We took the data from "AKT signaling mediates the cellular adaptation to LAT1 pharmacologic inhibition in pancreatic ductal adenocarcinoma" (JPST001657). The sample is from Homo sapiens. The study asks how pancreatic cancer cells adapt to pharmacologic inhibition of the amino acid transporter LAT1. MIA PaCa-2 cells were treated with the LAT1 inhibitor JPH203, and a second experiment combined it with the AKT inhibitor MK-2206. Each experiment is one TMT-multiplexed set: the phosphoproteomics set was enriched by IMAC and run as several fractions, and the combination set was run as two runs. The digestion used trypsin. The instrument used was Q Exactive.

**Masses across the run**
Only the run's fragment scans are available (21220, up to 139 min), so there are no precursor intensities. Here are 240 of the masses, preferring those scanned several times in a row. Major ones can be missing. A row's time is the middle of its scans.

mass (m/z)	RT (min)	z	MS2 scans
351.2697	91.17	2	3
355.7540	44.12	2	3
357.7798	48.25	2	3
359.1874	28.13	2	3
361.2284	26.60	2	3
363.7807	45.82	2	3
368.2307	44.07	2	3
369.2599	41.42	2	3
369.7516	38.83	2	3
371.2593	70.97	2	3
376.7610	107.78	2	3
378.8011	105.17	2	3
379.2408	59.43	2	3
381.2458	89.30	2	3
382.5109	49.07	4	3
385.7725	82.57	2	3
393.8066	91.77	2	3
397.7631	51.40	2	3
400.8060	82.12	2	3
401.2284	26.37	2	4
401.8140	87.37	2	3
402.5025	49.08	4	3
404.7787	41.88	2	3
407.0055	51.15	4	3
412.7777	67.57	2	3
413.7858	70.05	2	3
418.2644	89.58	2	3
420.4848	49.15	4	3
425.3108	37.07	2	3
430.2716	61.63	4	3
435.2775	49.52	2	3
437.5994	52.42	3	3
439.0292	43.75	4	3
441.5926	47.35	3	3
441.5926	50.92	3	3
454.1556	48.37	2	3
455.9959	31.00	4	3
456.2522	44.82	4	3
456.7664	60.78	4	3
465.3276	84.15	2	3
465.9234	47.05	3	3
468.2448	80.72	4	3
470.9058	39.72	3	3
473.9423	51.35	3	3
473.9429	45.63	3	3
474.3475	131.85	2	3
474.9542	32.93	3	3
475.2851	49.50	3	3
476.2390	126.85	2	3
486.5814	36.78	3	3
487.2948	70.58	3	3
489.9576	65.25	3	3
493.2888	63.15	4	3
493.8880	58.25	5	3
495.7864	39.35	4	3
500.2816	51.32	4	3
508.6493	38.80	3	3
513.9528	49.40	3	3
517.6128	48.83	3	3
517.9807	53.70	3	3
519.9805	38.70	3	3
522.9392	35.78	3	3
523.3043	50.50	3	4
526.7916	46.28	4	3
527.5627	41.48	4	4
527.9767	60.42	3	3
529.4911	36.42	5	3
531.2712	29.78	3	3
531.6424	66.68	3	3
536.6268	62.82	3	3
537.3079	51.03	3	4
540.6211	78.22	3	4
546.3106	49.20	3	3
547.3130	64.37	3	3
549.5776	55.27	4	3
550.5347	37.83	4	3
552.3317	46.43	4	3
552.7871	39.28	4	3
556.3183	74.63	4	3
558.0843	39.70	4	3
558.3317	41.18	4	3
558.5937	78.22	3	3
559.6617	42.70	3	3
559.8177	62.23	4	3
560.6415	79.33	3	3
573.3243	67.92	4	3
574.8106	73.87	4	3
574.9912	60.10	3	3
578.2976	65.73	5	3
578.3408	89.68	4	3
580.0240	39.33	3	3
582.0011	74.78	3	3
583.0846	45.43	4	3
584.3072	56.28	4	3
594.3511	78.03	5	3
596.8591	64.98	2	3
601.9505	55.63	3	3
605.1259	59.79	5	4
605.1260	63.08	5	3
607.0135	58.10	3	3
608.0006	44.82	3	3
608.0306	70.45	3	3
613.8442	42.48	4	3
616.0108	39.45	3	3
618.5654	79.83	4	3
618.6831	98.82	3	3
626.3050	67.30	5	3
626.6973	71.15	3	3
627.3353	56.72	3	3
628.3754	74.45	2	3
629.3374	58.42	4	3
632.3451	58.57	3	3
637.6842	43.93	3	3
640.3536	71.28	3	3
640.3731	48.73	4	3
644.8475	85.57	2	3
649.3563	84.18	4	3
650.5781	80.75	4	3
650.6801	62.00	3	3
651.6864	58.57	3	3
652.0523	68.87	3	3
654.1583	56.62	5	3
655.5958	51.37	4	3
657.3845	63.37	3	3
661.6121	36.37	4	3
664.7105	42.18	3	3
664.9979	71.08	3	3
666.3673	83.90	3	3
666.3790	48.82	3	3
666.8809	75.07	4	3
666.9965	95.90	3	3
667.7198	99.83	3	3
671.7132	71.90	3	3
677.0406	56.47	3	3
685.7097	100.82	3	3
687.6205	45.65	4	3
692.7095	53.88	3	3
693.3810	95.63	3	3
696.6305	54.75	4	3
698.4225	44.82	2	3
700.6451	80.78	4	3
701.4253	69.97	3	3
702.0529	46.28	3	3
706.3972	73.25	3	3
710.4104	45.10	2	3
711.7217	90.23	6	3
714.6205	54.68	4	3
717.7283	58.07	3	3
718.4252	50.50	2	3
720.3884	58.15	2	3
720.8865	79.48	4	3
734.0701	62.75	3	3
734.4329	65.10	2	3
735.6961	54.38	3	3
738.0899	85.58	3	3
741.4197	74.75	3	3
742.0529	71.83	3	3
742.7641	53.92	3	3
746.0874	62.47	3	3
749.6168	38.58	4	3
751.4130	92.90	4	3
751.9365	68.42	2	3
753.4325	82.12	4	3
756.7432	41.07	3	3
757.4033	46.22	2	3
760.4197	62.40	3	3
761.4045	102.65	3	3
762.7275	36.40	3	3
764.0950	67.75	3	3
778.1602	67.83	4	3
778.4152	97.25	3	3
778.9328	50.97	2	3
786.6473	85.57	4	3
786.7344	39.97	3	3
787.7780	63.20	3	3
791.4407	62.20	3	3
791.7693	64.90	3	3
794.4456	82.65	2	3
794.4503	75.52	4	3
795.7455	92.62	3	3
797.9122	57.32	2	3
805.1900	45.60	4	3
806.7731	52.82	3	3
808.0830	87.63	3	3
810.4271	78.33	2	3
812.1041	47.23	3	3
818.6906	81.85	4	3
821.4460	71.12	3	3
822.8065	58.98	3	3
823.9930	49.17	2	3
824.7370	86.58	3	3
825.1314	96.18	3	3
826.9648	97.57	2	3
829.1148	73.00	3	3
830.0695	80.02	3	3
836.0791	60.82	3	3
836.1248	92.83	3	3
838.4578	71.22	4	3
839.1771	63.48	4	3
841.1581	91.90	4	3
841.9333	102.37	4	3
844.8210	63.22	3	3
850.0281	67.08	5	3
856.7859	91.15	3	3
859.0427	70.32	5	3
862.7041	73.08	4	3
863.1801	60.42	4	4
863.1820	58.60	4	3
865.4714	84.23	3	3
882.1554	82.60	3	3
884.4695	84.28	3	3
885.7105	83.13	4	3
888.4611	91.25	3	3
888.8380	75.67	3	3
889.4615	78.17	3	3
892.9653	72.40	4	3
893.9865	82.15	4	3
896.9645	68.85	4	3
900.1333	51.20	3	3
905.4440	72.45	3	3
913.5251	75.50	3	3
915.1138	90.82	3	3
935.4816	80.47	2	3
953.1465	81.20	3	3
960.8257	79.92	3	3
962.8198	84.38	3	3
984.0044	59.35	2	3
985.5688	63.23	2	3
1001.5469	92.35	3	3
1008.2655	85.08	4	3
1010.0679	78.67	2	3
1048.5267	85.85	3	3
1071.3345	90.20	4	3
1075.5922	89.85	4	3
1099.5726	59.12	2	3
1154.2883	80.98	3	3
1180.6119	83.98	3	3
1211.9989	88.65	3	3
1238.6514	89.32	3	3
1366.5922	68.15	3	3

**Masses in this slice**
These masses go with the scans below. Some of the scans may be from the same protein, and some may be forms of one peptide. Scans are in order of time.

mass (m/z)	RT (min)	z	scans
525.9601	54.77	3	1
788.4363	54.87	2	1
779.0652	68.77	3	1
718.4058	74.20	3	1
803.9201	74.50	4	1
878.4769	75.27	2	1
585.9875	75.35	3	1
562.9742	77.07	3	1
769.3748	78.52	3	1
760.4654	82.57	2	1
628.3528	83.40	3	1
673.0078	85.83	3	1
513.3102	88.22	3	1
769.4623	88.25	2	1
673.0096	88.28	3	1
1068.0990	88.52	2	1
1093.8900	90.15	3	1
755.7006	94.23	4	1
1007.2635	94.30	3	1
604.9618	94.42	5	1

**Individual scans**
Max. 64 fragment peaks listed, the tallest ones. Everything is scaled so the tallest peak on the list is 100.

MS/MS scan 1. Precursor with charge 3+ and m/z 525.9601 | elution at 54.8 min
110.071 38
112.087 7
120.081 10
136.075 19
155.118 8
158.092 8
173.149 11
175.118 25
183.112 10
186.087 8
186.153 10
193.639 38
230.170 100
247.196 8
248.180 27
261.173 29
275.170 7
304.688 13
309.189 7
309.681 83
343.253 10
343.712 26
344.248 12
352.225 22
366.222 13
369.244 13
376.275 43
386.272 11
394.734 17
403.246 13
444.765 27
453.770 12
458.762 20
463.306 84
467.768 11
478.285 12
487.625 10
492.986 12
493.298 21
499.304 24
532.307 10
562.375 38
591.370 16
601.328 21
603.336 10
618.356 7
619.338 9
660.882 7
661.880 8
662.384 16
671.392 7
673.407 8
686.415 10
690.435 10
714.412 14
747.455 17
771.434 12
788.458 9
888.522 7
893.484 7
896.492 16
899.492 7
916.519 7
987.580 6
Best hit: [TMT6plex]-RYS[Phospho]LGQVSK[TMT6plex]
Probability: 99%
From: Ventricular zone-expressed PH domain-containing protein homolog 1 (VEPH1, Q14D04)
Fragment ions:
110.071 38 ?
112.087 7 Imm-R-NH3
120.081 10 ?
136.075 19 Imm-Y
155.118 8 ?
158.092 8 ?
173.149 11 ?
175.118 25 ?
183.112 10 ?
186.087 8 ?
186.153 10 ?
193.639 38 b1^2+
230.170 100 cleaved tag
247.196 8 ?
248.180 27 ?
261.173 29 ?
275.170 7 b2^2+
304.688 13 ?
309.189 7 ?
309.681 83 b3-H3PO4^2+
343.253 10 ?
343.712 26 ?
344.248 12 ?
352.225 22 ?
366.222 13 b4-H3PO4^2+
369.244 13 ?
376.275 43 y1
386.272 11 b1
394.734 17 b5-H3PO4^2+
403.246 13 ?
444.765 27 ?
453.770 12 ?
458.762 20 b6-H3PO4^2+
463.306 84 y2
467.768 11 ?
478.285 12 ?
487.625 10 ?
492.986 12 ?
493.298 21 p-H3PO4^3+
499.304 24 ?
532.307 10 b2-NH3
562.375 38 y3
591.370 16 ?
601.328 21 ?
603.336 10 ?
618.356 7 b3-H3PO4
619.338 9 ?
660.882 7 ?
661.880 8 ?
662.384 16 ?
671.392 7 ?
673.407 8 y4-NH3
686.415 10 ?
690.435 10 y4
714.412 14 ?
747.455 17 y5
771.434 12 ?
788.458 9 b5-H3PO4
888.522 7 ?
893.484 7 ?
896.492 16 ?
899.492 7 ?
916.519 7 b6-H3PO4
987.580 6 ?

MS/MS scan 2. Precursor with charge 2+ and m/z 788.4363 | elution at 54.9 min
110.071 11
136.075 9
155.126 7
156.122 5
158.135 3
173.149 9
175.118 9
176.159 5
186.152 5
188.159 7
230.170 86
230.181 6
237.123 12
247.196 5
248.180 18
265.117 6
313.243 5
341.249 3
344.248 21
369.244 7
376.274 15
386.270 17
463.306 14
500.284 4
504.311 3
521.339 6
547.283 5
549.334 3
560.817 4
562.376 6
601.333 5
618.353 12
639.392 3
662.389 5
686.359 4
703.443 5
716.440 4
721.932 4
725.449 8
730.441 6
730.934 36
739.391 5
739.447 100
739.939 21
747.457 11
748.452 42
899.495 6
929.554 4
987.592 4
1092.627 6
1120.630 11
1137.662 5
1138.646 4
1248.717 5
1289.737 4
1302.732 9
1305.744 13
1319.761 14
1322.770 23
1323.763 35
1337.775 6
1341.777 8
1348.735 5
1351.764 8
The same neutral mass as scan 1, in a different charge state and at about the same time. Shared peaks include scan 1's b1, y1, y2, y3 and y5.
Best hit: [TMT6plex]-RYS[Phospho]LGQVSK[TMT6plex]
Probability: 99%
From: Ventricular zone-expressed PH domain-containing protein homolog 1 (VEPH1, Q14D04)
Fragment ions:
110.071 11 ?
136.075 9 Imm-Y
155.126 7 ?
156.122 5 ?
158.135 3 ?
173.149 9 ?
175.118 9 ?
176.159 5 ?
186.152 5 ?
188.159 7 ?
230.170 86 cleaved tag
230.181 6 ?
237.123 12 ?
247.196 5 ?
248.180 18 ?
265.117 6 ?
313.243 5 ?
341.249 3 ?
344.248 21 ?
369.244 7 ?
376.274 15 y1
386.270 17 b1
463.306 14 y2
500.284 4 ?
504.311 3 ?
521.339 6 a2
547.283 5 ?
549.334 3 b2
560.817 4 ?
562.376 6 y3
601.333 5 ?
618.353 12 b3-H3PO4
639.392 3 ?
662.389 5 ?
686.359 4 ?
703.443 5 ?
716.440 4 ?
721.932 4 ?
725.449 8 ?
730.441 6 ?
730.934 36 ?
739.391 5 ?
739.447 100 p-H3PO4^2+
739.939 21 ?
747.457 11 y5
748.452 42 ?
899.495 6 ?
929.554 4 y7-H3PO4
987.592 4 ?
1092.627 6 y8-H3PO4
1120.630 11 ?
1137.662 5 ?
1138.646 4 ?
1248.717 5 ?
1289.737 4 ?
1302.732 9 ?
1305.744 13 ?
1319.761 14 ?
1322.770 23 ?
1323.763 35 ?
1337.775 6 ?
1341.777 8 ?
1348.735 5 ?
1351.764 8 ?

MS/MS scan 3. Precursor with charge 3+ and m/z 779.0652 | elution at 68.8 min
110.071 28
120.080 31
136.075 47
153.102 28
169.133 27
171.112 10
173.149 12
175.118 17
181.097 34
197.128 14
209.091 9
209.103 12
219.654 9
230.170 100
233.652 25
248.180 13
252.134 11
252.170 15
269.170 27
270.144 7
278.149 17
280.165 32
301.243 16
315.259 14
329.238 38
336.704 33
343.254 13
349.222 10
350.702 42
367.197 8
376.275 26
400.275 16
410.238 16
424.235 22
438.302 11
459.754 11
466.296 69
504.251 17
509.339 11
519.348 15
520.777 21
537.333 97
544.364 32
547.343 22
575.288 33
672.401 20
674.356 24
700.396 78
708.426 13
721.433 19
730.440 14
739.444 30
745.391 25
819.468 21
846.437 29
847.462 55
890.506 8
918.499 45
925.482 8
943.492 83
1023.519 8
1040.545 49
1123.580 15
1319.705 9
Best hit: [TMT6plex]-VHAYFAPVT[Phospho]PPTAVAGSGQR
Probability: 99%
From: F-box/LRR-repeat protein 2 (FBXL2, Q9UKC9)
Fragment ions:
110.071 28 Imm-H
120.080 31 Imm-F
136.075 47 Imm-Y
153.102 28 ?
169.133 27 PV-CO internal
171.112 10 AV internal
173.149 12 ?
175.118 17 y1
181.097 34 ?
197.128 14 PV internal
209.091 9 ?
209.103 12 HA internal
219.654 9 ?
230.170 100 cleaved tag
233.652 25 b2^2+
248.180 13 ?
252.134 11 PTA-H2O internal
252.170 15 ?
269.170 27 b3^2+
270.144 7 PTA internal
278.149 17 ?
280.165 32 ?
301.243 16 a1
315.259 14 ?
329.238 38 b1
336.704 33 ?
343.254 13 ?
349.222 10 ?
350.702 42 b4^2+
367.197 8 PPTA internal
376.275 26 ?
400.275 16 ?
410.238 16 ?
424.235 22 b5^2+
438.302 11 a2
459.754 11 b6^2+
466.296 69 b2
504.251 17 y5
509.339 11 a3
519.348 15 ?
520.777 21 y11^2+
537.333 97 b3
544.364 32 ?
547.343 22 ?
575.288 33 y6
672.401 20 a4
674.356 24 y7
700.396 78 b4
708.426 13 ?
721.433 19 ?
730.440 14 ?
739.444 30 ?
745.391 25 y8
819.468 21 a5
846.437 29 y9
847.462 55 b5
890.506 8 a6
918.499 45 b6
925.482 8 y10-H2O
943.492 83 y10
1023.519 8 y11-NH3
1040.545 49 y11
1123.580 15 y12-H3PO4
1319.705 9 y14-H3PO4

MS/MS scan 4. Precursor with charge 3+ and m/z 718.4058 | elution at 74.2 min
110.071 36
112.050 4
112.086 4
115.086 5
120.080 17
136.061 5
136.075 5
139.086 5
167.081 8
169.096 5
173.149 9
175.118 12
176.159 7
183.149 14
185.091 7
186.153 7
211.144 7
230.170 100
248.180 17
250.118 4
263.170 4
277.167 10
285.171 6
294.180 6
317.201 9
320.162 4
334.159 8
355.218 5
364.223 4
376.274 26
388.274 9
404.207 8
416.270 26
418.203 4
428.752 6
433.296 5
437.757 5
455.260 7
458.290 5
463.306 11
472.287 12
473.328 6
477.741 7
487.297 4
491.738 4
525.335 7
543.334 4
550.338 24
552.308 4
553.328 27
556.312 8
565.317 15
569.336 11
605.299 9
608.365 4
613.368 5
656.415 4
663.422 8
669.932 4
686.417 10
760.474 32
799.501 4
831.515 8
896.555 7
Best hit: [TMT6plex]-GGRS[Phospho]PAFVQLAPLSSK[TMT6plex]
Probability: 99%
From: Host cell factor 1 (HCFC1, P51610)
Fragment ions:
110.071 36 ?
112.050 4 ?
112.086 4 Imm-R-NH3
115.086 5 ?
120.080 17 Imm-F
136.061 5 ?
136.075 5 ?
139.086 5 ?
167.081 8 ?
169.096 5 ?
173.149 9 ?
175.118 12 ?
176.159 7 ?
183.149 14 ?
185.091 7 ?
186.153 7 ?
211.144 7 ?
230.170 100 cleaved tag
248.180 17 ?
250.118 4 ?
263.170 4 ?
277.167 10 ?
285.171 6 b4-H3PO4^2+
294.180 6 ?
317.201 9 ?
320.162 4 ?
334.159 8 b4^2+
355.218 5 ?
364.223 4 ?
376.274 26 y1
388.274 9 ?
404.207 8 ?
416.270 26 ?
418.203 4 b6^2+
428.752 6 ?
433.296 5 ?
437.757 5 ?
455.260 7 ?
458.290 5 ?
463.306 11 y2
472.287 12 ?
473.328 6 ?
477.741 7 ?
487.297 4 ?
491.738 4 b7^2+
525.335 7 ?
543.334 4 ?
550.338 24 y3
552.308 4 ?
553.328 27 ?
556.312 8 b9-H3PO4^2+
565.317 15 ?
569.336 11 b4-H3PO4
605.299 9 b9^2+
608.365 4 ?
613.368 5 ?
656.415 4 ?
663.422 8 y4
669.932 4 ?
686.417 10 y11-H2O^2+
760.474 32 y5
799.501 4 ?
831.515 8 y6
896.555 7 ?

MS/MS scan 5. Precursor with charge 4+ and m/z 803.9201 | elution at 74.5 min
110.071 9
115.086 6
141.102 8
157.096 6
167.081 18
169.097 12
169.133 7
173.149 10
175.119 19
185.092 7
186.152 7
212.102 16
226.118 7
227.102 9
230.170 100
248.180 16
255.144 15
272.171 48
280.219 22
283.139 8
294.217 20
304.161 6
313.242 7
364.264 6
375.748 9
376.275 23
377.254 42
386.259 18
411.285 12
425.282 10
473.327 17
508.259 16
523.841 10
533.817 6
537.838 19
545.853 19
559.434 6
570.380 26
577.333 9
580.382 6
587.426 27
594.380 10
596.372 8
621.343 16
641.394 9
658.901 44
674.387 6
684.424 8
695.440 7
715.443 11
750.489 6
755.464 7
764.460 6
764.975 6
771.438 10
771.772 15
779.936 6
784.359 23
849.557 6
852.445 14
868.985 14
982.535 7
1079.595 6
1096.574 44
Best hit: [TMT6plex]-YDIPAT[Phospho]AATATSPTPNPVPSVPANPPK[TMT6plex]
Probability: 45%
Also possible: [TMT6plex]-YDIPATAATATS[Phospho]PTPNPVPSVPANPPK[TMT6plex] (prob. 15%); [TMT6plex]-YDIPATAATATSPT[Phospho]PNPVPSVPANPPK[TMT6plex] (prob. 10%); [TMT6plex]-YDIPATAAT[Phospho]ATSPTPNPVPSVPANPPK[TMT6plex] (prob. 5%); other (prob. 25%)
Localization is not certain.
From: Host cell factor 1 (HCFC1, P51610)
Fragment ions (best match):
110.071 9 ?
115.086 6 ?
141.102 8 ?
157.096 6 ?
167.081 18 ?
169.097 12 ?
169.133 7 ?
173.149 10 ?
175.119 19 ?
185.092 7 ?
186.152 7 ?
212.102 16 ?
226.118 7 ?
227.102 9 ?
230.170 100 cleaved tag
248.180 16 ?
255.144 15 ?
272.171 48 ?
280.219 22 ?
283.139 8 ?
294.217 20 ?
304.161 6 ?
313.242 7 ?
364.264 6 ?
375.748 9 ?
376.275 23 y1
377.254 42 ?
386.259 18 ?
411.285 12 ?
425.282 10 ?
473.327 17 y2
508.259 16 b2
523.841 10 ?
533.817 6 ?
537.838 19 ?
545.853 19 ?
559.434 6 ?
570.380 26 y3
577.333 9 ?
580.382 6 ?
587.426 27 ?
594.380 10 ?
596.372 8 ?
621.343 16 b3
641.394 9 ?
658.901 44 ?
674.387 6 ?
684.424 8 y4
695.440 7 ?
715.443 11 ?
750.489 6 ?
755.464 7 y5
764.460 6 ?
764.975 6 ?
771.438 10 ?
771.772 15 ?
779.936 6 ?
784.359 23 ?
849.557 6 ?
852.445 14 ?
868.985 14 ?
982.535 7 ?
1079.595 6 ?
1096.574 44 ?

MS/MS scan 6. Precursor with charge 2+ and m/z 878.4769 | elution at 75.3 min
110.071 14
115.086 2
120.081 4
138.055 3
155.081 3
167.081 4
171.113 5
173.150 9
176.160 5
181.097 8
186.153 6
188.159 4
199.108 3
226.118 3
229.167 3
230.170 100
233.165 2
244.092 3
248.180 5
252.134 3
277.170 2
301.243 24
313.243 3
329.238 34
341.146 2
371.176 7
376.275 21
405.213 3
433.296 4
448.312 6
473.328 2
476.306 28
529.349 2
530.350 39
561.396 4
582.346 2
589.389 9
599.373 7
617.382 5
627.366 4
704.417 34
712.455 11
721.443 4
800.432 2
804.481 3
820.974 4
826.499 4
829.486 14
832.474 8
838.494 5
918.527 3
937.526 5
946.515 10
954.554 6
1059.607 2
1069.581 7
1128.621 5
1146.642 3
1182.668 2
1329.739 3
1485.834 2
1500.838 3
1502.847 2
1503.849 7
Best hit: [TMT6plex]-VFIDQNLS[Phospho]PGK[TMT6plex]
Probability: 99%
From: Transcription factor Dp-1 (TFDP1, Q14186)
Fragment ions:
110.071 14 ?
115.086 2 ?
120.081 4 Imm-F
138.055 3 ?
155.081 3 PG internal
167.081 4 ?
171.113 5 ?
173.150 9 ?
176.160 5 ?
181.097 8 ?
186.153 6 ?
188.159 4 ?
199.108 3 ?
226.118 3 ?
229.167 3 ?
230.170 100 cleaved tag
233.165 2 ?
244.092 3 DQ internal
248.180 5 ?
252.134 3 ?
277.170 2 ?
301.243 24 a1
313.243 3 ?
329.238 34 b1
341.146 2 ?
371.176 7 ?
376.275 21 y1
405.213 3 ?
433.296 4 y2
448.312 6 a2
473.328 2 ?
476.306 28 b2
529.349 2 ?
530.350 39 y3
561.396 4 a3
582.346 2 ?
589.389 9 b3
599.373 7 y4-H3PO4
617.382 5 ?
627.366 4 ?
704.417 34 b4
712.455 11 y5-H3PO4
721.443 4 ?
800.432 2 ?
804.481 3 a5
820.974 4 ?
826.499 4 y6-H3PO4
829.486 14 p-H3PO4^2+
832.474 8 b5
838.494 5 ?
918.527 3 a6
937.526 5 ?
946.515 10 b6
954.554 6 y7-H3PO4
1059.607 2 b7
1069.581 7 y8-H3PO4
1128.621 5 b8-H3PO4
1146.642 3 ?
1182.668 2 y9-H3PO4
1329.739 3 y10-H3PO4
1485.834 2 ?
1500.838 3 ?
1502.847 2 ?
1503.849 7 ?

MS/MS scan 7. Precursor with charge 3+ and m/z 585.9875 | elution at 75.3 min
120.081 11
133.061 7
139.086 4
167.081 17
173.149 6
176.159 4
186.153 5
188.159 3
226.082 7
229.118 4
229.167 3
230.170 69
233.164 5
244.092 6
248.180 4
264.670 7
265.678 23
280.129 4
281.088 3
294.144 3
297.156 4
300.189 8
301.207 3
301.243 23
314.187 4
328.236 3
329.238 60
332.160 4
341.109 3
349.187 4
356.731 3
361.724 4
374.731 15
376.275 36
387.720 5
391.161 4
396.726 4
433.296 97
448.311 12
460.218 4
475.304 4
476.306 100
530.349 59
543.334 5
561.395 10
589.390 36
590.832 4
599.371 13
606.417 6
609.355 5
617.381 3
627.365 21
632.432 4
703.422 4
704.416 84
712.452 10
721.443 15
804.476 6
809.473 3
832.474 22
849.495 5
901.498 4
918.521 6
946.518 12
The same neutral mass as scan 6, at another charge and at about the same time. Recurring here: that scan's b2, b3, b4, b5, b6, y1, y2 and y3.
Best hit: [TMT6plex]-VFIDQNLS[Phospho]PGK[TMT6plex]
Probability: 99%
From: Transcription factor Dp-1 (TFDP1, Q14186)
Fragment ions:
120.081 11 Imm-F
133.061 7 ?
139.086 4 ?
167.081 17 ?
173.149 6 ?
176.159 4 ?
186.153 5 ?
188.159 3 ?
226.082 7 ?
229.118 4 ID internal
229.167 3 ?
230.170 69 cleaved tag
233.164 5 ?
244.092 6 DQ internal
248.180 4 ?
264.670 7 ?
265.678 23 y3^2+
280.129 4 ?
281.088 3 LS[Phospho] internal
294.144 3 ?
297.156 4 ?
300.189 8 y4-H3PO4^2+
301.207 3 ?
301.243 23 a1
314.187 4 ?
328.236 3 ?
329.238 60 b1
332.160 4 ?
341.109 3 ?
349.187 4 ?
356.731 3 y5-H3PO4^2+
361.724 4 ?
374.731 15 ?
376.275 36 y1
387.720 5 ?
391.161 4 ?
396.726 4 ?
433.296 97 y2
448.311 12 a2
460.218 4 ?
475.304 4 ?
476.306 100 b2
530.349 59 y3
543.334 5 ?
561.395 10 a3
589.390 36 b3
590.832 4 ?
599.371 13 y4-H3PO4
606.417 6 ?
609.355 5 ?
617.381 3 ?
627.365 21 ?
632.432 4 ?
703.422 4 ?
704.416 84 b4
712.452 10 y5-H3PO4
721.443 15 ?
804.476 6 a5
809.473 3 ?
832.474 22 b5
849.495 5 ?
901.498 4 ?
918.521 6 a6
946.518 12 b6

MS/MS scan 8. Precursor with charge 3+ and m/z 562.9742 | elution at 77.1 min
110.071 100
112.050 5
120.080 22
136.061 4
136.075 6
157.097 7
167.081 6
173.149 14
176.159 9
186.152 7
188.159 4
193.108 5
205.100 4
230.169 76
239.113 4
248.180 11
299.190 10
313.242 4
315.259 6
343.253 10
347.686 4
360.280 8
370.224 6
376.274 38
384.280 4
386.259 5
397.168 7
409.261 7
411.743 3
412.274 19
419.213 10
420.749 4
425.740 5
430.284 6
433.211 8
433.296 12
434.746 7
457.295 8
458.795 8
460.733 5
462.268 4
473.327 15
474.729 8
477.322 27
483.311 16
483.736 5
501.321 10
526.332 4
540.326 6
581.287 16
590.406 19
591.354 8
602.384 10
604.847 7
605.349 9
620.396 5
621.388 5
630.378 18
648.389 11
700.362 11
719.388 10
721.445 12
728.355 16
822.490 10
Best hit: [TMT6plex]-S[Phospho]LAFHTMLTK[TMT6plex]
Probability: 99%
From: Ventricular zone-expressed PH domain-containing protein homolog 1 (VEPH1, Q14D04)
Fragment ions:
110.071 100 Imm-H
112.050 5 ?
120.080 22 Imm-F
136.061 4 ?
136.075 6 ?
157.097 7 ?
167.081 6 ?
173.149 14 ?
176.159 9 ?
186.152 7 ?
188.159 4 ?
193.108 5 ?
205.100 4 ?
230.169 76 cleaved tag
239.113 4 HT internal
248.180 11 ?
299.190 10 ?
313.242 4 ?
315.259 6 ?
343.253 10 ?
347.686 4 ?
360.280 8 ?
370.224 6 ?
376.274 38 y1
384.280 4 ?
386.259 5 ?
397.168 7 b1
409.261 7 ?
411.743 3 ?
412.274 19 b2-H3PO4
419.213 10 ?
420.749 4 ?
425.740 5 ?
430.284 6 ?
433.211 8 b5^2+
433.296 12 ?
434.746 7 b6-H3PO4^2+
457.295 8 ?
458.795 8 ?
460.733 5 ?
462.268 4 ?
473.327 15 ?
474.729 8 b6-H2O^2+
477.322 27 y2
483.311 16 b3-H3PO4
483.736 5 b6^2+
501.321 10 ?
526.332 4 ?
540.326 6 ?
581.287 16 b3
590.406 19 y3
591.354 8 ?
602.384 10 ?
604.847 7 ?
605.349 9 ?
620.396 5 ?
621.388 5 ?
630.378 18 b4-H3PO4
648.389 11 ?
700.362 11 a4
719.388 10 ?
721.445 12 y4
728.355 16 b4
822.490 10 y5

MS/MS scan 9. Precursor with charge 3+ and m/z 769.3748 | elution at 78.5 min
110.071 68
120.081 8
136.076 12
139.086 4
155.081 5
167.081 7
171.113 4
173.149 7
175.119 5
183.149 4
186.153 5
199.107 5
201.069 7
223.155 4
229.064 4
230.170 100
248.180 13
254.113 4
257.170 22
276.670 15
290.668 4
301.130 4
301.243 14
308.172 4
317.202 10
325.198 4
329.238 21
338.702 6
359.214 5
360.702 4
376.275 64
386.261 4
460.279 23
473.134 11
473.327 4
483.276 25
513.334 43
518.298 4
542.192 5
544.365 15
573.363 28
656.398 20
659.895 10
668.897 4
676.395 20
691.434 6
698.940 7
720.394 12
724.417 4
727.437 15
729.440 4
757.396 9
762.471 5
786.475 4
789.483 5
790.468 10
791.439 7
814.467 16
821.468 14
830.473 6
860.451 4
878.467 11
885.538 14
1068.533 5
Best hit: [TMT6plex]-VMLM[Oxidation]ASPS[Phospho]MEDLYHK[TMT6plex]
Probability: 85%
Also possible: [TMT6plex]-VMLM[Oxidation]AS[Phospho]PSMEDLYHK[TMT6plex] (prob. 15%)
Localization is not certain.
From: Cell division cycle and apoptosis regulator protein 1 (CCAR1, Q8IX12)
Fragment ions (best match):
110.071 68 Imm-H
120.081 8 ?
136.076 12 Imm-Y
139.086 4 ?
155.081 5 ?
167.081 7 ?
171.113 4 ?
173.149 7 ?
175.119 5 ?
183.149 4 ?
186.153 5 ?
199.107 5 ?
201.069 7 ?
223.155 4 ?
229.064 4 ?
230.170 100 cleaved tag
248.180 13 ?
254.113 4 ?
257.170 22 y2^2+
276.670 15 ?
290.668 4 ?
301.130 4 YH internal
301.243 14 a1
308.172 4 ?
317.202 10 ?
325.198 4 ?
329.238 21 b1
338.702 6 y3^2+
359.214 5 ?
360.702 4 ?
376.275 64 y1
386.261 4 ?
460.279 23 b2
473.134 11 ?
473.327 4 ?
483.276 25 ?
513.334 43 y2
518.298 4 ?
542.192 5 ?
544.365 15 ?
573.363 28 b3
656.398 20 b4-CH4SO
659.895 10 ?
668.897 4 ?
676.395 20 y3
691.434 6 ?
698.940 7 ?
720.394 12 b4
724.417 4 ?
727.437 15 b5-CH4SO
729.440 4 ?
757.396 9 ?
762.471 5 ?
786.475 4 ?
789.483 5 y4
790.468 10 ?
791.439 7 b5
814.467 16 b6-CH4SO
821.468 14 ?
830.473 6 ?
860.451 4 b6-H2O
878.467 11 b6
885.538 14 ?
1068.533 5 ?

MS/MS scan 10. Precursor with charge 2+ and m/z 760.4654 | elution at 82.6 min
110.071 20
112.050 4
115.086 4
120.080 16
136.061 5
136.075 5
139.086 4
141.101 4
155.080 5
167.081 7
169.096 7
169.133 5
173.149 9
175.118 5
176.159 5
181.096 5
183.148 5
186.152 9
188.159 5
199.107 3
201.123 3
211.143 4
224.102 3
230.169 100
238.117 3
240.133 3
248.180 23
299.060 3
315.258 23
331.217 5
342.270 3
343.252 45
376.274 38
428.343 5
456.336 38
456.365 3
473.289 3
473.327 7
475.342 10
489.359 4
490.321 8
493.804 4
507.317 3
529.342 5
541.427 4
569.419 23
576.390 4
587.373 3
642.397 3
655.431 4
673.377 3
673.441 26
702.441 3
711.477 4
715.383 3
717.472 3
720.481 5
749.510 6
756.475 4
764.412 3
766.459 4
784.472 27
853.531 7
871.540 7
Best hit: [TMT6plex]-LLLPT[Phospho]PTVK[TMT6plex]
Probability: 99%
From: Cell division cycle and apoptosis regulator protein 1 (CCAR1, Q8IX12)
Fragment ions:
110.071 20 ?
112.050 4 ?
115.086 4 ?
120.080 16 ?
136.061 5 ?
136.075 5 ?
139.086 4 ?
141.101 4 ?
155.080 5 ?
167.081 7 ?
169.096 7 ?
169.133 5 ?
173.149 9 ?
175.118 5 ?
176.159 5 ?
181.096 5 ?
183.148 5 ?
186.152 9 ?
188.159 5 ?
199.107 3 ?
201.123 3 ?
211.143 4 ?
224.102 3 ?
230.169 100 cleaved tag
238.117 3 ?
240.133 3 ?
248.180 23 ?
299.060 3 ?
315.258 23 a1
331.217 5 ?
342.270 3 ?
343.252 45 b1
376.274 38 y1
428.343 5 a2
456.336 38 b2
456.365 3 ?
473.289 3 ?
473.327 7 ?
475.342 10 y2
489.359 4 ?
490.321 8 ?
493.804 4 ?
507.317 3 ?
529.342 5 ?
541.427 4 a3
569.419 23 b3
576.390 4 y3
587.373 3 ?
642.397 3 ?
655.431 4 y4-H2O
673.377 3 ?
673.441 26 y4
702.441 3 ?
711.477 4 p-H3PO4^2+
715.383 3 ?
717.472 3 ?
720.481 5 ?
749.510 6 b5-H3PO4
756.475 4 y5-H3PO4
764.412 3 ?
766.459 4 ?
784.472 27 ?
853.531 7 y6-H3PO4
871.540 7 ?

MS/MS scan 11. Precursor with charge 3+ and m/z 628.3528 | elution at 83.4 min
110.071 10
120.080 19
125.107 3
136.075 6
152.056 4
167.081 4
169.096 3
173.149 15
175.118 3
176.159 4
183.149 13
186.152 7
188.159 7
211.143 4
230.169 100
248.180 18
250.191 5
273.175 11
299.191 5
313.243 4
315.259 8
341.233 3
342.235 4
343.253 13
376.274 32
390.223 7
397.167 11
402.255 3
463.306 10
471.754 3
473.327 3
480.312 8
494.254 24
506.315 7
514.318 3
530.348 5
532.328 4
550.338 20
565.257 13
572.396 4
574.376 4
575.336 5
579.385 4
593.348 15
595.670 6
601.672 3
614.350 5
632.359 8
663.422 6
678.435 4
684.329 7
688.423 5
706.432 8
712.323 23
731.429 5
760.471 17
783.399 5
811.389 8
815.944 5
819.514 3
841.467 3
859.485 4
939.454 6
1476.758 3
Relative to scan 4, this peptide measures about 270.16 Da lighter. The peaks in common include that scan's y1, y2, y3, y4 and y5.
Best hit: [TMT6plex]-S[Phospho]PAFVQLAPLSSK[TMT6plex]
Probability: 99%
From: Host cell factor 1 (HCFC1, P51610)
Fragment ions:
110.071 10 ?
120.080 19 Imm-F
125.107 3 ?
136.075 6 ?
152.056 4 ?
167.081 4 ?
169.096 3 ?
173.149 15 ?
175.118 3 ?
176.159 4 ?
183.149 13 ?
186.152 7 ?
188.159 7 ?
211.143 4 ?
230.169 100 cleaved tag
248.180 18 ?
250.191 5 ?
273.175 11 ?
299.191 5 ?
313.243 4 ?
315.259 8 ?
341.233 3 ?
342.235 4 ?
343.253 13 ?
376.274 32 y1
390.223 7 ?
397.167 11 b1
402.255 3 ?
463.306 10 y2
471.754 3 ?
473.327 3 ?
480.312 8 ?
494.254 24 ?
506.315 7 ?
514.318 3 ?
530.348 5 ?
532.328 4 y3-H2O
550.338 20 y3
565.257 13 b3
572.396 4 ?
574.376 4 ?
575.336 5 ?
579.385 4 ?
593.348 15 ?
595.670 6 ?
601.672 3 ?
614.350 5 b4-H3PO4
632.359 8 ?
663.422 6 y4
678.435 4 ?
684.329 7 a4
688.423 5 ?
706.432 8 ?
712.323 23 b4
731.429 5 ?
760.471 17 y5
783.399 5 a5
811.389 8 b5
815.944 5 ?
819.514 3 ?
841.467 3 b6-H3PO4
859.485 4 ?
939.454 6 b6
1476.758 3 ?

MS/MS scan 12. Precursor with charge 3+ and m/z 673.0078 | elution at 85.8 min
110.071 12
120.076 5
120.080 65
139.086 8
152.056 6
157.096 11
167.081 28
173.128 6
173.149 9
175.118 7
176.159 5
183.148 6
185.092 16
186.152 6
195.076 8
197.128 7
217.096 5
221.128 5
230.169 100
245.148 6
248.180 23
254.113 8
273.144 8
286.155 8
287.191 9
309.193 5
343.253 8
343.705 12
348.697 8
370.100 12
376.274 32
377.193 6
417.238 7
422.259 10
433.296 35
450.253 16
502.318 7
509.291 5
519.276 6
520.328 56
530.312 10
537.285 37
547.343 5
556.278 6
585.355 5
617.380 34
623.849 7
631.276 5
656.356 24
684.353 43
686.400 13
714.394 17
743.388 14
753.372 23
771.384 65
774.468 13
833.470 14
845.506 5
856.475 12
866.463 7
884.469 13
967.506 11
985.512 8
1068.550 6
Best hit: [TMT6plex]-GYSFSLTTFS[Phospho]PSGK[TMT6plex]
Probability: 99%
From: Proteasome subunit alpha type-2 (PSMA2, P25787)
Fragment ions:
110.071 12 ?
120.076 5 ?
120.080 65 Imm-F
139.086 8 ?
152.056 6 ?
157.096 11 PS-CO internal
167.081 28 PS-H2O internal
173.128 6 ?
173.149 9 ?
175.118 7 ?
176.159 5 ?
183.148 6 ?
185.092 16 PS internal
186.152 6 ?
195.076 8 ?
197.128 7 ?
217.096 5 ?
221.128 5 ?
230.169 100 cleaved tag
245.148 6 ?
248.180 23 ?
254.113 8 ?
273.144 8 ?
286.155 8 ?
287.191 9 b1
309.193 5 y4^2+
343.253 8 ?
343.705 12 y5-H3PO4^2+
348.697 8 ?
370.100 12 ?
376.274 32 y1
377.193 6 ?
417.238 7 y6-H3PO4^2+
422.259 10 a2
433.296 35 y2
450.253 16 b2
502.318 7 y3-H2O
509.291 5 a3
519.276 6 b3-H2O
520.328 56 y3
530.312 10 ?
537.285 37 b3
547.343 5 ?
556.278 6 ?
585.355 5 ?
617.380 34 y4
623.849 7 ?
631.276 5 ?
656.356 24 a4
684.353 43 b4
686.400 13 y5-H3PO4
714.394 17 ?
743.388 14 a5
753.372 23 b5-H2O
771.384 65 b5
774.468 13 ?
833.470 14 y6-H3PO4
845.506 5 ?
856.475 12 a6
866.463 7 b6-H2O
884.469 13 b6
967.506 11 b7-H2O
985.512 8 b7
1068.550 6 b8-H2O

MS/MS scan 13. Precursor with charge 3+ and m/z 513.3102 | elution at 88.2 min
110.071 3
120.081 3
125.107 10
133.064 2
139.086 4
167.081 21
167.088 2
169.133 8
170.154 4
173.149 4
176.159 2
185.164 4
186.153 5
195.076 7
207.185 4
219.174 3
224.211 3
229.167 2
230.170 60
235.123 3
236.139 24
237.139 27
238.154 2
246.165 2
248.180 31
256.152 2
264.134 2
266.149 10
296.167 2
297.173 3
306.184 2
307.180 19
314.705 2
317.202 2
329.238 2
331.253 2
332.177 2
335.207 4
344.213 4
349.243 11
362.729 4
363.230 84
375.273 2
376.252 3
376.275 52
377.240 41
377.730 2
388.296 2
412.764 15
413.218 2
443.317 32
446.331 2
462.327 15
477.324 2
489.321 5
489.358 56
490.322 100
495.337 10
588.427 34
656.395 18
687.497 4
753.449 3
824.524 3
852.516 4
Best hit: [TMT6plex]-FLPS[Phospho]PVVIK[TMT6plex]
Probability: 99%
From: Cullin-3 (CUL3, Q13618)
Fragment ions:
110.071 3 ?
120.081 3 Imm-F
125.107 10 ?
133.064 2 ?
139.086 4 ?
167.081 21 ?
167.088 2 ?
169.133 8 ?
170.154 4 ?
173.149 4 ?
176.159 2 ?
185.164 4 ?
186.153 5 ?
195.076 7 ?
207.185 4 ?
219.174 3 ?
224.211 3 ?
229.167 2 ?
230.170 60 cleaved tag
235.123 3 ?
236.139 24 ?
237.139 27 ?
238.154 2 ?
246.165 2 ?
248.180 31 ?
256.152 2 ?
264.134 2 ?
266.149 10 ?
296.167 2 ?
297.173 3 ?
306.184 2 ?
307.180 19 ?
314.705 2 ?
317.202 2 ?
329.238 2 ?
331.253 2 ?
332.177 2 ?
335.207 4 ?
344.213 4 ?
349.243 11 a1
362.729 4 ?
363.230 84 ?
375.273 2 ?
376.252 3 ?
376.275 52 y1
377.240 41 b1
377.730 2 ?
388.296 2 ?
412.764 15 ?
413.218 2 ?
443.317 32 ?
446.331 2 ?
462.327 15 a2
477.324 2 ?
489.321 5 ?
489.358 56 y2
490.322 100 b2
495.337 10 ?
588.427 34 y3
656.395 18 b4-H3PO4
687.497 4 y4
753.449 3 b5-H3PO4
824.524 3 ?
852.516 4 b6-H3PO4

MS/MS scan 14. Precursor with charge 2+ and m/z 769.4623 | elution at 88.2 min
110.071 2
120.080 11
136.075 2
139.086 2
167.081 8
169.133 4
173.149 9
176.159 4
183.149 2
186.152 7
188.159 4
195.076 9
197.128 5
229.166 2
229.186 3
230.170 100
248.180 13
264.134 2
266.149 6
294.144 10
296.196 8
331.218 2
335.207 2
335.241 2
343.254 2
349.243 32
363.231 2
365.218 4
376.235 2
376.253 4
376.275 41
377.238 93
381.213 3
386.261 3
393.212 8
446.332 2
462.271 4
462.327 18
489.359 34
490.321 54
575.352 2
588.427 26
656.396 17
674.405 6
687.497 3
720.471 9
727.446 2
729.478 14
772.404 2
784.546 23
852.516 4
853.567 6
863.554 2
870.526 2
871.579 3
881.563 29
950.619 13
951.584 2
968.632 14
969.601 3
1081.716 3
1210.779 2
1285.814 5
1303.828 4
Same neutral mass as scan 13, in a different charge state and at about the same time. Recurring here: scan 13's b1, b2, y1, y2, y3 and y4.
Best hit: [TMT6plex]-FLPS[Phospho]PVVIK[TMT6plex]
Probability: 99%
From: Cullin-3 (CUL3, Q13618)
Fragment ions:
110.071 2 ?
120.080 11 Imm-F
136.075 2 ?
139.086 2 ?
167.081 8 ?
169.133 4 PV-CO internal
173.149 9 ?
176.159 4 ?
183.149 2 ?
186.152 7 ?
188.159 4 ?
195.076 9 ?
197.128 5 PV internal
229.166 2 ?
229.186 3 ?
230.170 100 cleaved tag
248.180 13 ?
264.134 2 ?
266.149 6 ?
294.144 10 ?
296.196 8 PVV internal
331.218 2 ?
335.207 2 ?
335.241 2 ?
343.254 2 ?
349.243 32 a1
363.231 2 ?
365.218 4 ?
376.235 2 ?
376.253 4 ?
376.275 41 y1
377.238 93 b1
381.213 3 ?
386.261 3 ?
393.212 8 ?
446.332 2 ?
462.271 4 ?
462.327 18 a2
489.359 34 y2
490.321 54 b2
575.352 2 ?
588.427 26 y3
656.396 17 b4-H3PO4
674.405 6 ?
687.497 3 y4
720.471 9 p-H3PO4^2+
727.446 2 ?
729.478 14 ?
772.404 2 ?
784.546 23 y5
852.516 4 b6-H3PO4
853.567 6 y6-H3PO4
863.554 2 ?
870.526 2 ?
871.579 3 ?
881.563 29 ?
950.619 13 y7-H3PO4
951.584 2 b7-H3PO4
968.632 14 ?
969.601 3 ?
1081.716 3 ?
1210.779 2 ?
1285.814 5 ?
1303.828 4 ?

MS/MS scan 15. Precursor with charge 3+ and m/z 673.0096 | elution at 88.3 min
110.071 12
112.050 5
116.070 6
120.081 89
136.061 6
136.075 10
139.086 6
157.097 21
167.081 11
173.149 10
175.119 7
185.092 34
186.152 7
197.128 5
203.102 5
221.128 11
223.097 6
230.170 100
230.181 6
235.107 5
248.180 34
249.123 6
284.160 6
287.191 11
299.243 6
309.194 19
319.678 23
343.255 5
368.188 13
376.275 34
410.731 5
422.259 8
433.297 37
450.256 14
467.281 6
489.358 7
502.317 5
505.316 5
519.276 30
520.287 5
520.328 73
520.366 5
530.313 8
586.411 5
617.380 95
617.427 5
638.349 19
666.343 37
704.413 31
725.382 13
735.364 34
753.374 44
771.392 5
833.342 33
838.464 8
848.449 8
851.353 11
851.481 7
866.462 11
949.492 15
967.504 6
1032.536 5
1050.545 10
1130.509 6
Same precursor as scan 12, but 2 min later. A modification may sit on another residue here, which would move the fragments between the two sites. The peaks in common include that scan's b1, b2, y1, y2, y3, y4 and y4^2+.
Best hit: [TMT6plex]-GYS[Phospho]FSLTTFSPSGK[TMT6plex]
Probability: 99%
From: Proteasome subunit alpha type-2 (PSMA2, P25787)
Fragment ions:
110.071 12 ?
112.050 5 ?
116.070 6 ?
120.081 89 Imm-F
136.061 6 ?
136.075 10 Imm-Y
139.086 6 ?
157.097 21 SP-CO internal
167.081 11 SP-H2O internal
173.149 10 ?
175.119 7 ?
185.092 34 SP internal
186.152 7 ?
197.128 5 ?
203.102 5 TT internal
221.128 11 TF-CO internal
223.097 6 ?
230.170 100 cleaved tag
230.181 6 ?
235.107 5 FS internal
248.180 34 ?
249.123 6 TF internal
284.160 6 ?
287.191 11 b1
299.243 6 ?
309.194 19 y4^2+
319.678 23 ?
343.255 5 ?
368.188 13 ?
376.275 34 y1
410.731 5 ?
422.259 8 a2
433.297 37 y2
450.256 14 b2
467.281 6 ?
489.358 7 ?
502.317 5 y3-H2O
505.316 5 ?
519.276 30 b3-H3PO4
520.287 5 ?
520.328 73 y3
520.366 5 ?
530.313 8 ?
586.411 5 ?
617.380 95 y4
617.427 5 ?
638.349 19 ?
666.343 37 b4-H3PO4
704.413 31 y5
725.382 13 ?
735.364 34 ?
753.374 44 b5-H3PO4
771.392 5 ?
833.342 33 b5-H2O
838.464 8 ?
848.449 8 ?
851.353 11 b5
851.481 7 y6
866.462 11 b6-H3PO4
949.492 15 ?
967.504 6 b7-H3PO4
1032.536 5 ?
1050.545 10 ?
1130.509 6 ?

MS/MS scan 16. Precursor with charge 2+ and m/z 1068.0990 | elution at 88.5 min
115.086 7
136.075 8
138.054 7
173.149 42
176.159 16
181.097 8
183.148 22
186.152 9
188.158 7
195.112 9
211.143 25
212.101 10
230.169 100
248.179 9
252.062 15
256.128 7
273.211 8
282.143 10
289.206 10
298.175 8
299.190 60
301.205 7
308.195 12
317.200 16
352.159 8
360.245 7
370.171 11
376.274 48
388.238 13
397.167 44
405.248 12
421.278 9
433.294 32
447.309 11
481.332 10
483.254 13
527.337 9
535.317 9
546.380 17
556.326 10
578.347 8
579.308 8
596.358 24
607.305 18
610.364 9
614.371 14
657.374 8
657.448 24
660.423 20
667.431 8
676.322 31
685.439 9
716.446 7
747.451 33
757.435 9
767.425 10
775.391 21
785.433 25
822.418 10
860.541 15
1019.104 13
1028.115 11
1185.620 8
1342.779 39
Best hit: [TMT6plex]-S[Phospho]PISVPGGSALISNLGK[TMT6plex]
Probability: 99%
From: Host cell factor 1 (HCFC1, P51610)
Fragment ions:
115.086 7 ?
136.075 8 ?
138.054 7 ?
173.149 42 ?
176.159 16 ?
181.097 8 ?
183.148 22 ?
186.152 9 ?
188.158 7 ?
195.112 9 ?
211.143 25 ?
212.101 10 PGG internal
230.169 100 cleaved tag
248.179 9 ?
252.062 15 ?
256.128 7 ?
273.211 8 ?
282.143 10 ?
289.206 10 ?
298.175 8 PIS internal
299.190 60 ?
301.205 7 ?
308.195 12 ?
317.200 16 ?
352.159 8 ?
360.245 7 ?
370.171 11 PGGSA internal
376.274 48 y1
388.238 13 ?
397.167 44 b1
405.248 12 ?
421.278 9 ?
433.294 32 y2
447.309 11 ?
481.332 10 ?
483.254 13 PGGSAL internal
527.337 9 ?
535.317 9 ?
546.380 17 y3
556.326 10 ?
578.347 8 ?
579.308 8 a3
596.358 24 b4-H3PO4
607.305 18 b3
610.364 9 ?
614.371 14 y11-H2O^2+
657.374 8 ?
657.448 24 ?
660.423 20 y4
667.431 8 ?
676.322 31 b4-H2O
685.439 9 ?
716.446 7 ?
747.451 33 y5
757.435 9 ?
767.425 10 ?
775.391 21 b5-H2O
785.433 25 ?
822.418 10 ?
860.541 15 y6
1019.104 13 p-H3PO4^2+
1028.115 11 ?
1185.620 8 ?
1342.779 39 y12

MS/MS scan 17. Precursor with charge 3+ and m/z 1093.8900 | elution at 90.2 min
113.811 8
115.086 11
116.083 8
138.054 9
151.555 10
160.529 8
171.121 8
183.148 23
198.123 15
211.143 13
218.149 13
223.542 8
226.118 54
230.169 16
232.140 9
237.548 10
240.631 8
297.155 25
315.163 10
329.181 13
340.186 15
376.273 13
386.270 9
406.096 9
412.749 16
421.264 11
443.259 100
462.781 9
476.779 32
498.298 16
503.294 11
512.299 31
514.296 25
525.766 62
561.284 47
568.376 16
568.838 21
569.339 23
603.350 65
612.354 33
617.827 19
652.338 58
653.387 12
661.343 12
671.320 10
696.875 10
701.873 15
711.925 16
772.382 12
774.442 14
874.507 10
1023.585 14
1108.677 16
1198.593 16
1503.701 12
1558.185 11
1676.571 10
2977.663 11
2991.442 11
Best hit: no reliable match

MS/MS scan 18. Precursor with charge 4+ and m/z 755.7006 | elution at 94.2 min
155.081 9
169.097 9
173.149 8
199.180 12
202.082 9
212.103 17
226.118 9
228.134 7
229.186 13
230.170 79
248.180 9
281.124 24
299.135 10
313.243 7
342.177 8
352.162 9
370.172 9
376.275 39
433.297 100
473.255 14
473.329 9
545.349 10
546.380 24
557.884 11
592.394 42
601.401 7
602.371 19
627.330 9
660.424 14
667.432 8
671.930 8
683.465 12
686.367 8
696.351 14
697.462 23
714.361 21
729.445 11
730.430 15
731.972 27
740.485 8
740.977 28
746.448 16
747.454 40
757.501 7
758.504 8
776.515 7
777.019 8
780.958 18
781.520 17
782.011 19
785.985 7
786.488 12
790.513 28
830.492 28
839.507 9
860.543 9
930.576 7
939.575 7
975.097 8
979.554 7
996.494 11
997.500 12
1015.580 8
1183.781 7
Against scan 16, the neutral mass is about 884.59 Da heavier. Shared peaks include that scan's y1, y2, y3, y4, y5 and y6.
Best hit: [TMT6plex]-TITLVK[TMT6plex]S[Phospho]PISVPGGSALISNLGK[TMT6plex]
Probability: 99%
From: Host cell factor 1 (HCFC1, P51610)
Fragment ions:
155.081 9 PG internal
169.097 9 ?
173.149 8 ?
199.180 12 ?
202.082 9 SN internal
212.103 17 PGG internal
226.118 9 ?
228.134 7 NL internal
229.186 13 ?
230.170 79 cleaved tag
248.180 9 ?
281.124 24 ?
299.135 10 PGGS internal
313.243 7 ?
342.177 8 ?
352.162 9 ?
370.172 9 PGGSA internal
376.275 39 y1
433.297 100 y2
473.255 14 ?
473.329 9 ?
545.349 10 b3
546.380 24 y3
557.884 11 b6^2+
592.394 42 b7-H3PO4^2+
601.401 7 ?
602.371 19 ?
627.330 9 ?
660.424 14 y4
667.432 8 ?
671.930 8 ?
683.465 12 ?
686.367 8 ?
696.351 14 ?
697.462 23 b9-H3PO4^2+
714.361 21 ?
729.445 11 y5-H2O
730.430 15 y5-NH3
731.972 27 ?
740.485 8 ?
740.977 28 b10-H3PO4^2+
746.448 16 b9^2+
747.454 40 y5
757.501 7 b5
758.504 8 ?
776.515 7 ?
777.019 8 ?
780.958 18 b10-H2O^2+
781.520 17 ?
782.011 19 ?
785.985 7 ?
786.488 12 ?
790.513 28 b11-H3PO4^2+
830.492 28 b11-H2O^2+
839.507 9 b11^2+
860.543 9 y6
930.576 7 ?
939.575 7 b15-H3PO4^2+
975.097 8 b16-H3PO4^2+
979.554 7 b15-H2O^2+
996.494 11 ?
997.500 12 ?
1015.580 8 ?
1183.781 7 b7-H3PO4

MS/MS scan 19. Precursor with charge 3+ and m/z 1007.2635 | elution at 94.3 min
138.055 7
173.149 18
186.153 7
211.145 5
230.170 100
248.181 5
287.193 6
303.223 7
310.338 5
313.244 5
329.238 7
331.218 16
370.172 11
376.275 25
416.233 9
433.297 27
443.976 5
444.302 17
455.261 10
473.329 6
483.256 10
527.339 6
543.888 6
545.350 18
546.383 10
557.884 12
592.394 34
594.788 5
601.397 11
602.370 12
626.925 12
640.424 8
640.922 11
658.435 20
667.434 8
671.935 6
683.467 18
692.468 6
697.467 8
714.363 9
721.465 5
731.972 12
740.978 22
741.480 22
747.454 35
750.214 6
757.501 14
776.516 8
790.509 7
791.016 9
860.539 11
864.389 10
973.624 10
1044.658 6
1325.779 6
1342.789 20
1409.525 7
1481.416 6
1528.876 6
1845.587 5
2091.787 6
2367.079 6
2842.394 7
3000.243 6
The same neutral mass as scan 18, at another charge and at about the same time. Recurring here: scan 18's b3, b5, b6^2+, y1, y2, y3, y5 and y6.
Best hit: [TMT6plex]-TITLVK[TMT6plex]S[Phospho]PISVPGGSALISNLGK[TMT6plex]
Probability: 99%
From: Host cell factor 1 (HCFC1, P51610)
Fragment ions:
138.055 7 ?
173.149 18 ?
186.153 7 ?
211.145 5 PI internal
230.170 100 cleaved tag
248.181 5 ?
287.193 6 ?
303.223 7 a1
310.338 5 ?
313.244 5 ?
329.238 7 ?
331.218 16 b1
370.172 11 PGGSA internal
376.275 25 y1
416.233 9 ?
433.297 27 y2
443.976 5 ?
444.302 17 b2
455.261 10 ?
473.329 6 ?
483.256 10 PGGSAL internal
527.339 6 b3-H2O
543.888 6 ?
545.350 18 b3
546.383 10 y3
557.884 12 b6^2+
592.394 34 b7-H3PO4^2+
594.788 5 ?
601.397 11 ?
602.370 12 ?
626.925 12 ?
640.424 8 b4-H2O
640.922 11 b8-H3PO4^2+
658.435 20 b4
667.434 8 ?
671.935 6 ?
683.467 18 ?
692.468 6 ?
697.467 8 b9-H3PO4^2+
714.363 9 ?
721.465 5 ?
731.972 12 ?
740.978 22 b10-H3PO4^2+
741.480 22 b10-H3PO4^2+ iso1
747.454 35 y5
750.214 6 ?
757.501 14 b5
776.516 8 ?
790.509 7 b11-H3PO4^2+
791.016 9 b11-H3PO4^2+ iso1
860.539 11 y6
864.389 10 ?
973.624 10 y7
1044.658 6 y8
1325.779 6 ?
1342.789 20 y12
1409.525 7 ?
1481.416 6 ?
1528.876 6 y14
1845.587 5 ?
2091.787 6 ?
2367.079 6 ?
2842.394 7 ?
3000.243 6 ?

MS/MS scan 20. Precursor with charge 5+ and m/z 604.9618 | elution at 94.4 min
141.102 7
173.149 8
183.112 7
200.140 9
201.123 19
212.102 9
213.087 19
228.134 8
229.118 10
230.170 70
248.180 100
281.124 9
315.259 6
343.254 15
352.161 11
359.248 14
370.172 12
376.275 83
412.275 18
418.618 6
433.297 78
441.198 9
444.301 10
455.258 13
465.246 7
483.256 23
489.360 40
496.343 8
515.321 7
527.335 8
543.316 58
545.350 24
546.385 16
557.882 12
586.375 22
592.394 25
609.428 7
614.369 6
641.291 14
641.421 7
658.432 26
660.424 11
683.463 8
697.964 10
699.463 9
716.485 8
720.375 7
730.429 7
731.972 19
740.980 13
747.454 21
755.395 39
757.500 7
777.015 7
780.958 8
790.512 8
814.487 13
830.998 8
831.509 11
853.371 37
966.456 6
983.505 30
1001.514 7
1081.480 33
Best hit: [TMT6plex]-TITLVK[TMT6plex]S[Phospho]PISVPGGSALISNLGK[TMT6plex] as its M+1 isotope
Probability: 98%
From: Host cell factor 1 (HCFC1, P51610)
Fragment ions:
141.102 7 ?
173.149 8 ?
183.112 7 ?
200.140 9 ?
201.123 19 ?
212.102 9 PGG internal
213.087 19 ?
228.134 8 ?
229.118 10 ?
230.170 70 cleaved tag
248.180 100 ?
281.124 9 ?
315.259 6 ?
343.254 15 ?
352.161 11 ?
359.248 14 y1-NH3
370.172 12 PGGSA internal
376.275 83 y1
412.275 18 ?
418.618 6 ?
433.297 78 y2
441.198 9 ?
444.301 10 b2
455.258 13 ?
465.246 7 ?
483.256 23 PGGSAL internal
489.360 40 ?
496.343 8 ?
515.321 7 ?
527.335 8 b3-H2O
543.316 58 ?
545.350 24 b3
546.385 16 y3
557.882 12 b6^2+
586.375 22 ?
592.394 25 b7-H3PO4^2+
609.428 7 ?
614.369 6 y11-H2O^2+
641.291 14 ?
641.421 7 ?
658.432 26 b4
660.424 11 y4
683.463 8 ?
697.964 10 ?
699.463 9 ?
716.485 8 ?
720.375 7 ?
730.429 7 y5-NH3
731.972 19 ?
740.980 13 b10-H3PO4^2+
747.454 21 y5
755.395 39 ?
757.500 7 b5
777.015 7 ?
780.958 8 b10-H2O^2+
790.512 8 b11-H3PO4^2+
814.487 13 ?
830.998 8 ?
831.509 11 ?
853.371 37 ?
966.456 6 ?
983.505 30 ?
1001.514 7 ?
1081.480 33 ?

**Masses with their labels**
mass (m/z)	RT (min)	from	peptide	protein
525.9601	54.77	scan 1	[TMT6plex]-RYS[Phospho]LGQVSK[TMT6plex]	VEPH1
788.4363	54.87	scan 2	[TMT6plex]-RYS[Phospho]LGQVSK[TMT6plex]	VEPH1
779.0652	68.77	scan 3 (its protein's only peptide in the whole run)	[TMT6plex]-VHAYFAPVT[Phospho]PPTAVAGSGQR	FBXL2 (rests on one peptide)
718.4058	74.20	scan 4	[TMT6plex]-GGRS[Phospho]PAFVQLAPLSSK[TMT6plex]	HCFC1
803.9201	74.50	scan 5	[TMT6plex]-YDIPAT[Phospho]AATATSPTPNPVPSVPANPPK[TMT6plex] (site uncertain)	HCFC1
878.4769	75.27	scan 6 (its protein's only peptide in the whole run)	[TMT6plex]-VFIDQNLS[Phospho]PGK[TMT6plex]	TFDP1 (rests on one peptide)
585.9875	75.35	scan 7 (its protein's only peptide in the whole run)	[TMT6plex]-VFIDQNLS[Phospho]PGK[TMT6plex]	TFDP1 (rests on one peptide)
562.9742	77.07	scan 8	[TMT6plex]-S[Phospho]LAFHTMLTK[TMT6plex]	VEPH1
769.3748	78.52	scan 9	[TMT6plex]-VMLM[Oxidation]ASPS[Phospho]MEDLYHK[TMT6plex] (site uncertain)	CCAR1
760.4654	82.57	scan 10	[TMT6plex]-LLLPT[Phospho]PTVK[TMT6plex]	CCAR1
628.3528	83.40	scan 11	[TMT6plex]-S[Phospho]PAFVQLAPLSSK[TMT6plex]	HCFC1
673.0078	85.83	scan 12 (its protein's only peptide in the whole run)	[TMT6plex]-GYSFSLTTFS[Phospho]PSGK[TMT6plex]	PSMA2 (rests on one peptide)
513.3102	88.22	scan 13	[TMT6plex]-FLPS[Phospho]PVVIK[TMT6plex]	CUL3
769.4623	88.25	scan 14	[TMT6plex]-FLPS[Phospho]PVVIK[TMT6plex]	CUL3
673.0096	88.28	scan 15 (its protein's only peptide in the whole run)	[TMT6plex]-GYS[Phospho]FSLTTFSPSGK[TMT6plex]	PSMA2 (rests on one peptide)
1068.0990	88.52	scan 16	[TMT6plex]-S[Phospho]PISVPGGSALISNLGK[TMT6plex]	HCFC1
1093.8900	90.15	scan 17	no label	-
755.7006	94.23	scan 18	[TMT6plex]-TITLVK[TMT6plex]S[Phospho]PISVPGGSALISNLGK[TMT6plex]	HCFC1
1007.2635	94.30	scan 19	[TMT6plex]-TITLVK[TMT6plex]S[Phospho]PISVPGGSALISNLGK[TMT6plex]	HCFC1
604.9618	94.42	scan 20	[TMT6plex]-TITLVK[TMT6plex]S[Phospho]PISVPGGSALISNLGK[TMT6plex] as its M+1 isotope	HCFC1

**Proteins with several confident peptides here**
- Scans 1, 2 and 8: 2 peptides of Ventricular zone-expressed PH domain-containing protein homolog 1 (VEPH1, Q14D04). These scans cover residues 428-436 and 449-458 of its 833 residues.
- Scans 4, 5, 11, 16, 18, 19 and 20: 5 peptides of Host cell factor 1 (HCFC1, P51610). These scans cover residues 400-426, 660-682 and 1202-1217 of its 2035 residues.
- Scans 9 and 10: 2 peptides of Cell division cycle and apoptosis regulator protein 1 (CCAR1, Q8IX12). These scans cover residues 449-463 and 1004-1012 of its 1150 residues.